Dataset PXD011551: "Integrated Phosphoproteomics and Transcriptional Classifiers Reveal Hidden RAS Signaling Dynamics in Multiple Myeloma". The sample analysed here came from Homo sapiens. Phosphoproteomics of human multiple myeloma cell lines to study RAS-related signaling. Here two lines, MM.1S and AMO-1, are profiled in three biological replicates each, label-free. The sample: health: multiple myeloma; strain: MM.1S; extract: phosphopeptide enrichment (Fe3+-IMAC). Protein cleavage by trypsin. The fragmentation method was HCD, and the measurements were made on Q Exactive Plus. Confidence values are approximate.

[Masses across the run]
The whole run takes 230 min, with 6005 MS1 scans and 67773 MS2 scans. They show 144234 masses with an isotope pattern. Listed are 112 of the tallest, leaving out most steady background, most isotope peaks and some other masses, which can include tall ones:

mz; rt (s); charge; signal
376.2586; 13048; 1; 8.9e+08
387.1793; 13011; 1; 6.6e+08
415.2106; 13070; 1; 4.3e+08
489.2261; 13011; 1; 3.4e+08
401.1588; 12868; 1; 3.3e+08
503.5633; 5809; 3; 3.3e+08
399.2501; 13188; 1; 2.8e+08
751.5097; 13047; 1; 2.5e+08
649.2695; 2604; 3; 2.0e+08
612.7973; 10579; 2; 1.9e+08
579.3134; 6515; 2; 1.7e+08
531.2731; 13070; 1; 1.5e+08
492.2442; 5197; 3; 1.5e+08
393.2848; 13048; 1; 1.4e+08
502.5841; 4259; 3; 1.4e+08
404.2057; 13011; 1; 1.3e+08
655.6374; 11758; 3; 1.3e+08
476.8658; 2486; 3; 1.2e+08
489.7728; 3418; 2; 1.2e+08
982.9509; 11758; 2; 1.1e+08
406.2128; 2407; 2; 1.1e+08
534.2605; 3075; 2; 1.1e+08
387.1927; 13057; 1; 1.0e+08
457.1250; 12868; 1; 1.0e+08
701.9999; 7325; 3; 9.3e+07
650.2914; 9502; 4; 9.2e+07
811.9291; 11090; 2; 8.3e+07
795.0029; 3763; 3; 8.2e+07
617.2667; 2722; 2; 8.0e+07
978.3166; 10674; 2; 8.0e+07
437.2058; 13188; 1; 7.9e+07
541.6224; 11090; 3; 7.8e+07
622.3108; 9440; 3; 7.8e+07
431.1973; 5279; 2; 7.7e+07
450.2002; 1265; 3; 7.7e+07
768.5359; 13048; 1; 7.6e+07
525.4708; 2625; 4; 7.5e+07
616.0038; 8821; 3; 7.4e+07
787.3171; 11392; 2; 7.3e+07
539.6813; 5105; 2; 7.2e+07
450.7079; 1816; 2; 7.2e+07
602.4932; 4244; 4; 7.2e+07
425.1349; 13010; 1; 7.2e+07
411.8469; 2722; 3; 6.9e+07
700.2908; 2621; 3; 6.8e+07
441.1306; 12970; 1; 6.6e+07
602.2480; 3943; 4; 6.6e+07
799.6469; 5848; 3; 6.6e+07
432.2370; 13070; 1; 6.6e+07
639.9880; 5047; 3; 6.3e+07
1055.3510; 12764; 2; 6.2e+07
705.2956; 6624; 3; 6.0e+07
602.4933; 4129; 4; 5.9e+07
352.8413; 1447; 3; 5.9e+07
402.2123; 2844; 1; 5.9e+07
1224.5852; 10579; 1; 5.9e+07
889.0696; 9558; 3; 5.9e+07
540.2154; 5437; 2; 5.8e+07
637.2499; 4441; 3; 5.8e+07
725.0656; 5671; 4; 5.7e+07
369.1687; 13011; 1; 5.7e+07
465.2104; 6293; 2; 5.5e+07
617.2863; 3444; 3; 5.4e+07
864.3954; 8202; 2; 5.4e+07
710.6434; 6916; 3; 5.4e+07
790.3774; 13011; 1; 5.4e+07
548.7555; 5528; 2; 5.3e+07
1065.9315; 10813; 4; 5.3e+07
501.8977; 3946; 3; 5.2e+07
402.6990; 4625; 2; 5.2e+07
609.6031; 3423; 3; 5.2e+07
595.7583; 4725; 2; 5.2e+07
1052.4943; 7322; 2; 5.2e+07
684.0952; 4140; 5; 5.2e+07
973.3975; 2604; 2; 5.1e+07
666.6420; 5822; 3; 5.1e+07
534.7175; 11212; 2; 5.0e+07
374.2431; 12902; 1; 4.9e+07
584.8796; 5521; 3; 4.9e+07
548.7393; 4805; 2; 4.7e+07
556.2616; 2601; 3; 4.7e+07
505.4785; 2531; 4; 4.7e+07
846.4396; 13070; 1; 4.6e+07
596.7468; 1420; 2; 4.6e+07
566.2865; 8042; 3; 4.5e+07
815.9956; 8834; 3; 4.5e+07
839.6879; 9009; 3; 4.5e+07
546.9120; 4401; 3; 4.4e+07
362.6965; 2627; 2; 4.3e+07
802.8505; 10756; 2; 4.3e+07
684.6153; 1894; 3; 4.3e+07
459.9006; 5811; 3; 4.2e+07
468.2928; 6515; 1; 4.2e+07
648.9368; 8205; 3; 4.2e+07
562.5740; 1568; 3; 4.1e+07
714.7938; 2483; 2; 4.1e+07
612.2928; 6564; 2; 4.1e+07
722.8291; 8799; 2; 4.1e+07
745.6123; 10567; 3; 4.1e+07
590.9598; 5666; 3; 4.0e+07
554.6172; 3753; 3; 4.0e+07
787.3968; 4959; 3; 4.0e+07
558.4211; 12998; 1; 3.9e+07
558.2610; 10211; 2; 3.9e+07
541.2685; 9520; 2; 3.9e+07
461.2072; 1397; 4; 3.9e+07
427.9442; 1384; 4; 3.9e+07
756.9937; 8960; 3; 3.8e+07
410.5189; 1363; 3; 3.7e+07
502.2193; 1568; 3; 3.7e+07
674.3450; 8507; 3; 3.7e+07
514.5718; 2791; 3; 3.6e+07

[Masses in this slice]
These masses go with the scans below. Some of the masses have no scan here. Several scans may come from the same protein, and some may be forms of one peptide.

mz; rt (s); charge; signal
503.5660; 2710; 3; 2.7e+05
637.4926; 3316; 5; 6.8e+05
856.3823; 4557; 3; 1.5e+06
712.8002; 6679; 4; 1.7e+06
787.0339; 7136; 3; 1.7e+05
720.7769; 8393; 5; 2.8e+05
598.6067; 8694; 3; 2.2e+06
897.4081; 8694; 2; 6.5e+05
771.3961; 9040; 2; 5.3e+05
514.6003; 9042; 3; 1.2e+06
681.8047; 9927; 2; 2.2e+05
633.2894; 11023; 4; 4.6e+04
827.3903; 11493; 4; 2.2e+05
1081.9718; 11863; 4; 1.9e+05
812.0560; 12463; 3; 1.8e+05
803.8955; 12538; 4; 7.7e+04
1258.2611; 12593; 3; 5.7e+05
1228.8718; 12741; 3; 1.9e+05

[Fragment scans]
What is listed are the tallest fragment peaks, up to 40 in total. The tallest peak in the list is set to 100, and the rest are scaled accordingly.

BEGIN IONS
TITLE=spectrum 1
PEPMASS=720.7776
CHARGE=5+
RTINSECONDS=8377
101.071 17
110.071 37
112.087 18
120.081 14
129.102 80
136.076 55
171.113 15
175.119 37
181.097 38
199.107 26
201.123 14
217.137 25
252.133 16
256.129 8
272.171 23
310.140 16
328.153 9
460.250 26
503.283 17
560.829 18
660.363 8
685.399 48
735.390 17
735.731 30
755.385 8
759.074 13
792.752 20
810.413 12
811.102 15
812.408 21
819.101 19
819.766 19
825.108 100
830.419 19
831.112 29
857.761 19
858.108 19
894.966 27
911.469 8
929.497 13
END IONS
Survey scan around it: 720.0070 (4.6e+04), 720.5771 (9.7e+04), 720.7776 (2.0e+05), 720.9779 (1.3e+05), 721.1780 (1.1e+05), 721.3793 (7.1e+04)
ID: unidentified

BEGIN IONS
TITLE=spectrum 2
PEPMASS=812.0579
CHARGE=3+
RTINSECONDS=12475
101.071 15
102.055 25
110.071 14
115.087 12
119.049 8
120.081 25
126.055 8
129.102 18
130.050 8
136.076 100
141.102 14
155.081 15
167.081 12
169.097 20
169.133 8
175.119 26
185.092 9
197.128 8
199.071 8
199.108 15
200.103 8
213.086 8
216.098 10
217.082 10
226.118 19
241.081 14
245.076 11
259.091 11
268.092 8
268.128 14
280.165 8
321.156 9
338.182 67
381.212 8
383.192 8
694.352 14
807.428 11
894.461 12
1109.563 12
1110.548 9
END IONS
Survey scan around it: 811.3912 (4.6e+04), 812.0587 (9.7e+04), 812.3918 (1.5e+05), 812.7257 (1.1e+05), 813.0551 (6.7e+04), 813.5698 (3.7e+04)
ID: TPS[Phospho]LPAVDTSYINTSLIQDYR (speculative, 30%); else TPSLPAVDTS[Phospho]YINTSLIQDYR (speculative, 30%); else TPSLPAVDTSY[Phospho]INTSLIQDYR (speculative, 15%); else TPSLPAVDT[Phospho]SYINTSLIQDYR (speculative, 10%)
The doubt is over which residue is modified.
From: E3 SUMO-protein ligase PIAS1 (PIAS1, O75925)
Fragment matches, taking the likeliest candidate: 175.119 y1, 338.182 y2, 694.352 y5, 807.428 y6, 894.461 y7, 1109.563 y9, 199.108 b2, 321.156 y2-17, 268.128 b3-98, 381.212 b4-98, 141.102 internal-PA-28, 169.097 internal-PA, 199.071 internal-DT-18, 216.098 internal-NT, 217.082 internal-DT, 383.192 internal-PAVD, 101.071 imm(Q), 136.076 imm(Y)

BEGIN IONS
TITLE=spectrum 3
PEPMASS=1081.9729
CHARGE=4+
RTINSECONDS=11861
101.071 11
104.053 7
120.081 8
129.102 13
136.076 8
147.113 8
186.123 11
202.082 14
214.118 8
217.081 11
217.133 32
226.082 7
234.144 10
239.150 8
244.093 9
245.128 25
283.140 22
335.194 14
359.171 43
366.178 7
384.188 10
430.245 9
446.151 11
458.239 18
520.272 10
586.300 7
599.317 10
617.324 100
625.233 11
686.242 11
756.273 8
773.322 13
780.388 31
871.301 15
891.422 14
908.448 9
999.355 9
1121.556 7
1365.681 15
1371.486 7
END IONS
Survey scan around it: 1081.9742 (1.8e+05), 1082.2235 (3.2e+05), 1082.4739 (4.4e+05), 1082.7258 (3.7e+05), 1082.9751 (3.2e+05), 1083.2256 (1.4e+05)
ID: VRS[Phospho]SDMDQQEDMISGVENSNVSENDIPFNVQYPGQTSK (tentative, 50%); else VRSS[Phospho]DMDQQEDMISGVENSNVSENDIPFNVQYPGQTSK (tentative, 40%)
The doubt is over which residue is modified.
From: Nipped-B-like protein (NIPBL, Q6KC79)
Fragment matches, taking the likeliest candidate: 147.113 y1, 234.144 y2, 335.194 y3, 520.272 y5, 617.324 y6, 780.388 y7, 908.448 y8, 1121.556 y10, 1365.681 y12, 625.233 b5, 756.273 b6, 871.301 b7, 999.355 b8, 1371.486 b11, 686.242 b11^2, 129.102 y1-18, 599.317 y6-18, 891.422 y8-17, 239.150 b2-17, 120.081 b2-17^2, 773.322 b7-98, 186.123 internal-NV-28, 202.082 internal-NS, 214.118 internal-NV, 217.081 internal-SE, 217.133 internal-PF-28, 244.093 internal-DQ, 245.128 internal-PF, 283.140 internal-PGQ, 359.171 internal-PFN, 384.188 internal-PGQT, 446.151 internal-SEND, 458.239 internal-PFNV, 586.300 internal-PFNVQ, 101.071 imm(Q), 104.053 imm(M), 136.076 imm(Y)

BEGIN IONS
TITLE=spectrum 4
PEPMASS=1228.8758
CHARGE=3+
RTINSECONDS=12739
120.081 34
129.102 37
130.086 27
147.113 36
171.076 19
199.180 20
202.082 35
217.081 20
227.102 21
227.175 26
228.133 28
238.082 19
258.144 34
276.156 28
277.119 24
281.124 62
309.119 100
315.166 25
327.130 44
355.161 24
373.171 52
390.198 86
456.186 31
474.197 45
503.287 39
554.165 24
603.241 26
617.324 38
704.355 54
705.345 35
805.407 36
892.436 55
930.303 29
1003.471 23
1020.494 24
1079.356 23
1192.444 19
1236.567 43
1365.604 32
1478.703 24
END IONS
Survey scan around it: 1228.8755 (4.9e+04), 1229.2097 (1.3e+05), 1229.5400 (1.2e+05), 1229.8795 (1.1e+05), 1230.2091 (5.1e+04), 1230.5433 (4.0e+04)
ID: EGS[Phospho]AFEDDDMLVSTTTSNLLLESEQSTSNLNEK (fair, 75%); else EGSAFEDDDMLVS[Phospho]TTTSNLLLESEQSTSNLNEK (speculative, 10%); else EGSAFEDDDMLVSTTTS[Phospho]NLLLESEQSTSNLNEK (speculative, 5%)
The doubt is over which residue is modified.
From: Double-strand-break repair protein rad21 homolog (RAD21, O60216)
Fragment matches, taking the likeliest candidate: 147.113 y1, 276.156 y2, 390.198 y3, 503.287 y4, 617.324 y5, 704.355 y6, 805.407 y7, 892.436 y8, 1020.494 y9, 1236.567 y11, 1365.604 y12, 1478.703 y13, 129.102 y1-18, 130.086 y1-17, 258.144 y2-18, 373.171 y3-17, 1003.471 y9-17, 327.130 b4-98, 474.197 b5-98, 554.165 b5-18, 603.241 b6-98, 1079.356 b10-98, 1192.444 b11-98, 199.180 internal-LL-28, 202.082 internal-SN, 217.081 internal-ES, 227.175 internal-LL, 228.133 internal-NL, 277.119 internal-FE, 315.166 internal-SNL, 120.081 imm(F)

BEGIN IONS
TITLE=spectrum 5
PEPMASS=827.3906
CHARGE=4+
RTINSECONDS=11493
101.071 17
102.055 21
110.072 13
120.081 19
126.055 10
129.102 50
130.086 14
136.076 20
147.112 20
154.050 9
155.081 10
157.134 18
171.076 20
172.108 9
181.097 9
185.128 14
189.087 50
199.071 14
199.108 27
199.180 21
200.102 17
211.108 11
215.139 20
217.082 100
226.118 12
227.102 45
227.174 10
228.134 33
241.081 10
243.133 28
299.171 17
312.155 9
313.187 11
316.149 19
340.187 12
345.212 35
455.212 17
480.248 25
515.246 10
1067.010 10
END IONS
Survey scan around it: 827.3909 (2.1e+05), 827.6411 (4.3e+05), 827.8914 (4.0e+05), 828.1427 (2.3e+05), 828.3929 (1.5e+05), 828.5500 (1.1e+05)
ID: SEVQAIIESTPELDMDKDLSGY[Phospho]KGSSTPTK (speculative, 15%); else SEVQAIIEST[Phospho]PELDMDKDLSGYKGSSTPTK (speculative, 10%); else SEVQAIIESTPELDMDKDLSGYKGSST[Phospho]PTK (speculative, 10%); else SEVQAIIESTPELDMDKDLSGYKGS[Phospho]STPTK (speculative, 5%)
The doubt is over which residue is modified.
From: C-Jun-amino-terminal kinase-interacting protein 4 (SPAG9, O60271), if the peptide is right
Fragment matches, taking the likeliest candidate: 147.112 y1, 345.212 y3, 217.082 b2, 316.149 b3, 515.246 b5, 129.102 y1-18, 130.086 y1-17, 199.071 b2-18, 189.087 a2, 299.171 internal-VQA, 313.187 internal-QAI, 340.187 internal-PEL, 455.212 internal-PELD, 101.071 imm(Q), 102.055 imm(E), 136.076 imm(Y)

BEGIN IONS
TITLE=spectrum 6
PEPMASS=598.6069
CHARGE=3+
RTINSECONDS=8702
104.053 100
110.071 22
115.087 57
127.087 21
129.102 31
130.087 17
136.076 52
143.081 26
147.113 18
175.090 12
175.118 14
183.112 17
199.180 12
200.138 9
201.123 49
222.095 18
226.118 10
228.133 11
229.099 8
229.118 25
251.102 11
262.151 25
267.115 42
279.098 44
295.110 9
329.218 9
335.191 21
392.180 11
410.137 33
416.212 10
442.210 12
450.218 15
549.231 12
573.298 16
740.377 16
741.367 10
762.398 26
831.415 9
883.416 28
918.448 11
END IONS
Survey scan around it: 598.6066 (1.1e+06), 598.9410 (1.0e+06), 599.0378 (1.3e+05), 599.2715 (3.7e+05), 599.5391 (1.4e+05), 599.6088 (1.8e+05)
ID: AAMYDIISS[Phospho]PSKDSTK (good, 85%)
From: Nipped-B-like protein (NIPBL, Q6KC79)
Fragment matches: 147.113 y1, 335.191 y3, 450.218 y4, 762.398 y7, 143.081 b2, 129.102 y1-18, 130.087 y1-17, 831.415 y8-98, 416.212 y8-98^2, 918.448 y9-98, 115.087 a2, 183.112 internal-IS-18, 201.123 internal-IS, 229.118 internal-DI, 251.102 internal-YD-28, 267.115 internal-MY-28, 279.098 internal-YD, 295.110 internal-MY, 392.180 internal-YDI, 410.137 internal-MYD, 104.053 imm(M), 136.076 imm(Y)

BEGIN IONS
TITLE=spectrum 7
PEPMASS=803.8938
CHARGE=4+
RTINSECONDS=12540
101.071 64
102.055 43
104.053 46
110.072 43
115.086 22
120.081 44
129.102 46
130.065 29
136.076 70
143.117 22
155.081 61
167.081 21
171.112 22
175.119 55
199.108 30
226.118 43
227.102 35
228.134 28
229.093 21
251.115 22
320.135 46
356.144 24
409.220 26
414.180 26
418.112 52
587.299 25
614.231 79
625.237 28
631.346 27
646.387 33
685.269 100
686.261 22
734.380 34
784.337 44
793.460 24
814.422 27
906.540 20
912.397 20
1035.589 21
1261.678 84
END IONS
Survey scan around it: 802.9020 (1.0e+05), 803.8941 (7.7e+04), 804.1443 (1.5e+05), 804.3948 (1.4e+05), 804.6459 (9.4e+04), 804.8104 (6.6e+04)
ID: [Acetyl]-AHS[Phospho]PVAVQVPGMQNNIADPEELFTKLER (good, 90%)
From: Serine/threonine-protein kinase 26 (STK26, Q9P289)
Fragment matches: 175.119 y1, 646.387 y5, 793.460 y6, 906.540 y7, 1035.589 y8, 1261.678 y10, 631.346 y10^2, 251.115 b2, 418.112 b3, 614.231 b5, 685.269 b6, 784.337 b7, 912.397 b8, 320.135 b3-98, 587.299 b6-98, 814.422 b8-98, 143.117 internal-VA-28, 155.081 internal-PG, 171.112 internal-VA, 199.108 internal-PE-28, 227.102 internal-PE, 228.134 internal-VQ, 229.093 internal-NN, 356.144 internal-PEE, 414.180 internal-PGMQ, 101.071 imm(Q), 102.055 imm(E), 104.053 imm(M), 110.072 imm(H), 120.081 imm(F)

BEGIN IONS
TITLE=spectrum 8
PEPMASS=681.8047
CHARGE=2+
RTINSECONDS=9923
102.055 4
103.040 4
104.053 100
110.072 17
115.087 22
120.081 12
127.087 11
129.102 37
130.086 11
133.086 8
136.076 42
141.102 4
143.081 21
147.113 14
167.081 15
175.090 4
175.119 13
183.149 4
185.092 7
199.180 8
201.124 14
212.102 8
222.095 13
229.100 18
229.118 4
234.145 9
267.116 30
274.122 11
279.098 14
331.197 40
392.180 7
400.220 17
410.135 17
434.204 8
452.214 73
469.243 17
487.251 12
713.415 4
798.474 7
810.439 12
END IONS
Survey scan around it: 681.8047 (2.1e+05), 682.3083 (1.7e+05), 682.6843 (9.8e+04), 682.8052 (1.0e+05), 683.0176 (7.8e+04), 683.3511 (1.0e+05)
Relative to scan 6, the neutral mass is about 431.20 Da lighter. The peaks in common include that scan's b2 and y1. Moved by the same mass: scan 6's y7 to 331.197 (y3 here).
ID: AAMYDIISS[Phospho]PSK (good, 90%); else AAMYDIIS[Phospho]SPSK (speculative, 10%)
The doubt is over which residue is modified.
From: Nipped-B-like protein (NIPBL, Q6KC79)
Fragment matches, taking the likeliest candidate: 147.113 y1, 234.145 y2, 331.197 y3, 143.081 b2, 274.122 b3, 129.102 y1-18, 130.086 y1-17, 400.220 y4-98, 487.251 y5-98, 713.415 y7-98, 115.087 a2, 167.081 internal-PS-18, 185.092 internal-PS, 201.124 internal-IS, 229.118 internal-DI, 279.098 internal-YD, 392.180 internal-YDI, 410.135 internal-MYD, 104.053 imm(M), 136.076 imm(Y)

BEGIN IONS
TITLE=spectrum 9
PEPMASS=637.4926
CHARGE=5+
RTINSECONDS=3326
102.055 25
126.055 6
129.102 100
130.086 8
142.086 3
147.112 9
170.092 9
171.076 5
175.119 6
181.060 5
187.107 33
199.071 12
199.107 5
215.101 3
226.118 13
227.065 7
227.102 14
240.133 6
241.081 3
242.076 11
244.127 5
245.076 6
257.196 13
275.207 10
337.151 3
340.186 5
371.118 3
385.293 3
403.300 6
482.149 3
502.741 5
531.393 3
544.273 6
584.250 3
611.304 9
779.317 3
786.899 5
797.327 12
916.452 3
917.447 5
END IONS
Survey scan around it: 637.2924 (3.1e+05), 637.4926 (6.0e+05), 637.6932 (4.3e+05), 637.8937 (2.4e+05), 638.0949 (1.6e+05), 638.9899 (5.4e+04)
ID: not identified

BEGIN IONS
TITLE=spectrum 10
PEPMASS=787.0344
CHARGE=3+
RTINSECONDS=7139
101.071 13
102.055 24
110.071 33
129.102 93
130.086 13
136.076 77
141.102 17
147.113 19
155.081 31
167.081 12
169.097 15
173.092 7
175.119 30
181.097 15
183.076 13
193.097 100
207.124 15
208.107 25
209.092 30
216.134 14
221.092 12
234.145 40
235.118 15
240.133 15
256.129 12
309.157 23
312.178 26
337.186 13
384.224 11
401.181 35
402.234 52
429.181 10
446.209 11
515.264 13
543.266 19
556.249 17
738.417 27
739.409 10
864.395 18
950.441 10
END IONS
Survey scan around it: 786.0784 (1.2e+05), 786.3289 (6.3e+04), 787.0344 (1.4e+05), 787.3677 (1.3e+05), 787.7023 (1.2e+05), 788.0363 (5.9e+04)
ID: QPGYQPPNPHPGPSS[Phospho]PPAAPASK (tentative, 45%); else QPGYQPPNPHPGPS[Phospho]SPPAAPASK (speculative, 15%)
The doubt is over which residue is modified.
From: Ribonuclease P protein subunit p25 (RPP25, Q9BUL9), if the peptide is right
Fragment matches, taking the likeliest candidate: 147.113 y1, 234.145 y2, 402.234 y4, 738.417 y8, 446.209 b4, 129.102 y1-18, 130.086 y1-17, 216.134 y2-18, 384.224 y4-18, 312.178 y7-18^2, 208.107 b2-18, 209.092 b2-17, 429.181 b4-17, 556.249 b5-18, 864.395 b8-18, 101.071 a1, 141.102 internal-PA-28, 155.081 internal-PG, 169.097 internal-PA, 193.097 internal-GY-28, 207.124 internal-PH-28, 221.092 internal-GY, 235.118 internal-PH, 240.133 internal-PAA, 256.129 internal-PAS, 309.157 internal-PPN, 337.186 internal-PPAA, 543.266 internal-PPNPH, 110.071 imm(H), 136.076 imm(Y)

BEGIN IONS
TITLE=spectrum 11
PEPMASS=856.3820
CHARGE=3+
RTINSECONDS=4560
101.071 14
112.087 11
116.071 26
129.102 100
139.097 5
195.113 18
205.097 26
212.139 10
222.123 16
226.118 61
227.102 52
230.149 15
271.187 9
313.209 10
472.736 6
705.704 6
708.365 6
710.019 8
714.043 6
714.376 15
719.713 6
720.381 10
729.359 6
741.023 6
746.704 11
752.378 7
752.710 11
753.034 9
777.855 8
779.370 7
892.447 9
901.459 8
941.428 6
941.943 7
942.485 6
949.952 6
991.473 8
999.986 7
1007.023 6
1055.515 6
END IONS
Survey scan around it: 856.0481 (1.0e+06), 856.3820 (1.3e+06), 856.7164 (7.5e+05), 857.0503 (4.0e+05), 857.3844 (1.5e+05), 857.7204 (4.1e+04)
ID: no peptide assigned

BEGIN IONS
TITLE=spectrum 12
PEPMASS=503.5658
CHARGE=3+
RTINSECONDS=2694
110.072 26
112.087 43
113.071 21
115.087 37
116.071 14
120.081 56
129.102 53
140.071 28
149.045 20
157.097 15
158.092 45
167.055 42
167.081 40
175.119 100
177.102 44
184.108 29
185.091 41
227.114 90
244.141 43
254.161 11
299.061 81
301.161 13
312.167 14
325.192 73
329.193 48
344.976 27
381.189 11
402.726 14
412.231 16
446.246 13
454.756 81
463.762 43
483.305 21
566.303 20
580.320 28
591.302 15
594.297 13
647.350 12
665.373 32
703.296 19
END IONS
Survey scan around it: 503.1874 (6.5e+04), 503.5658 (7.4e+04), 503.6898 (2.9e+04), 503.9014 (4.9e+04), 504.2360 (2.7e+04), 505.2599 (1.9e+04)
ID: QTPRS[Phospho]PDSTANVR (fair, 75%); else QTPRSPDS[Phospho]TANVR (speculative, 10%)
The doubt is over which residue is modified.
From: SLIT-ROBO Rho GTPase-activating protein 2 (SRGAP2, O75044) (or a close relative), if the peptide is right
Fragment matches, taking the likeliest candidate: 175.119 y1, 647.350 y6, 158.092 y1-17, 591.302 y11-98^2, 112.087 imm(R-17)

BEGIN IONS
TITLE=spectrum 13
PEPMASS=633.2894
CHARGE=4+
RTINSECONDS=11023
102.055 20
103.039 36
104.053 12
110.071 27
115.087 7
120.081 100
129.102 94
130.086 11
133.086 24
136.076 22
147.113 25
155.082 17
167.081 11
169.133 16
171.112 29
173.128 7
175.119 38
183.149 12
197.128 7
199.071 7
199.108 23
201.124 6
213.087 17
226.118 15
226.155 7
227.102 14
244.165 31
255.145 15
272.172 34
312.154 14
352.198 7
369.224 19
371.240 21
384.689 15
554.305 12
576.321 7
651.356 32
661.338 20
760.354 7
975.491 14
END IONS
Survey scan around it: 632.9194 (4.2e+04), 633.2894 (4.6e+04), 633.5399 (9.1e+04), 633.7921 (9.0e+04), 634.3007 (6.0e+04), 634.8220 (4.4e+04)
ID: TPPDTTFPEPTC[Carbamidomethyl]LSAS[Phospho]PPNAPPR (fair, 75%); else TPPDTTFPEPTC[Carbamidomethyl]LS[Phospho]ASPPNAPPR (speculative, 15%)
The doubt is over which residue is modified.
From: Rho GTPase-activating protein 10 (ARHGAP10, A1A4S6)
Fragment matches, taking the likeliest candidate: 175.119 y1, 272.172 y2, 369.224 y3, 554.305 y5, 651.356 y6, 199.108 b2, 760.354 b7, 255.145 y2-17, 352.198 y3-17, 171.112 a2, 102.055 imm(E), 120.081 imm(F)

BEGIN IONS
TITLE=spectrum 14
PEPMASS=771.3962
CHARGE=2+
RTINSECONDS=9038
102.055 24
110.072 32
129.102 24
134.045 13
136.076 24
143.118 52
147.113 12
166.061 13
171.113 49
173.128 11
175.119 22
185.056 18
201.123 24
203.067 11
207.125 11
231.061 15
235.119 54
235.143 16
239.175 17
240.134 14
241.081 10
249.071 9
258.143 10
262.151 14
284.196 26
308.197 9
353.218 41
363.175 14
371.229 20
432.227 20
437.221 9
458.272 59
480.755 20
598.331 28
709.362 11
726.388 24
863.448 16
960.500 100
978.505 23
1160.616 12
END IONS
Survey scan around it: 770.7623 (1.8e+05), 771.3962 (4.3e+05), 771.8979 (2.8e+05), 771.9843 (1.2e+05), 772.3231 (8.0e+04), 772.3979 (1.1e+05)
ID: GILSLPHQAS[Phospho]PVSR (firm, 99%)
From: E3 SUMO-protein ligase PIAS1 (PIAS1, O75925)
Fragment matches: 175.119 y1, 262.151 y2, 458.272 y4, 171.113 b2, 284.196 b3, 371.229 b4, 598.331 y6-98, 726.388 y7-98, 863.448 y8-98, 432.227 y8-98^2, 960.500 y9-98, 480.755 y9-98^2, 1160.616 y11-98, 353.218 b4-18, 143.118 a2, 173.128 internal-LS-28, 201.123 internal-LS, 207.125 internal-PH-28, 235.119 internal-PH, 363.175 internal-PHQ, 110.072 imm(H)

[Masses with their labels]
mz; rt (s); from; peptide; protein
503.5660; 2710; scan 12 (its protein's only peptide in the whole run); QTPRS[Phospho]PDSTANVR (uncertain); SRGAP2 (or a close relative), if the peptide is right (rests on one peptide)
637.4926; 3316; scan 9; not assigned; -
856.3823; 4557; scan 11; not assigned; -
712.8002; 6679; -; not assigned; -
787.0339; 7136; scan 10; QPGYQPPNPHPGPSS[Phospho]PPAAPASK (only a guess); RPP25, if the peptide is right
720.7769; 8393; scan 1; not assigned; -
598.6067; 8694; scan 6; AAMYDIISS[Phospho]PSKDSTK; NIPBL
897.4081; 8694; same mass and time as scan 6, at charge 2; AAMYDIISS[Phospho]PSKDSTK; NIPBL
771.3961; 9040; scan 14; GILSLPHQAS[Phospho]PVSR; PIAS1
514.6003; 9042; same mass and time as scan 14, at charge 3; GILSLPHQAS[Phospho]PVSR; PIAS1
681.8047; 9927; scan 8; AAMYDIISS[Phospho]PSK (site uncertain); NIPBL
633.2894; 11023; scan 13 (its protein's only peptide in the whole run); TPPDTTFPEPTC[Carbamidomethyl]LSAS[Phospho]PPNAPPR (site uncertain); ARHGAP10 (rests on one peptide)
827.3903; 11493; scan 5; SEVQAIIESTPELDMDKDLSGY[Phospho]KGSSTPTK (only a guess); SPAG9, if the peptide is right
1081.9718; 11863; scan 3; VRS[Phospho]SDMDQQEDMISGVENSNVSENDIPFNVQYPGQTSK (site uncertain); NIPBL
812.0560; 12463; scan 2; TPS[Phospho]LPAVDTSYINTSLIQDYR (site uncertain); PIAS1
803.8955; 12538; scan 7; [Acetyl]-AHS[Phospho]PVAVQVPGMQNNIADPEELFTKLER; STK26
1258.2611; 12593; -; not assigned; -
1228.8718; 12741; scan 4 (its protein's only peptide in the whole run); EGS[Phospho]AFEDDDMLVSTTTSNLLLESEQSTSNLNEK (site uncertain); RAD21 (rests on one peptide)

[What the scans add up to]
- Scans 2 and 14: 2 peptides of E3 SUMO-protein ligase PIAS1 (PIAS1, O75925). These scans cover residues 494-528 of its 651 residues.
- Scans 3, 6 and 8: 3 peptides of Nipped-B-like protein (NIPBL, Q6KC79). These scans cover residues 342-357 and 365-402 of its 2804 residues.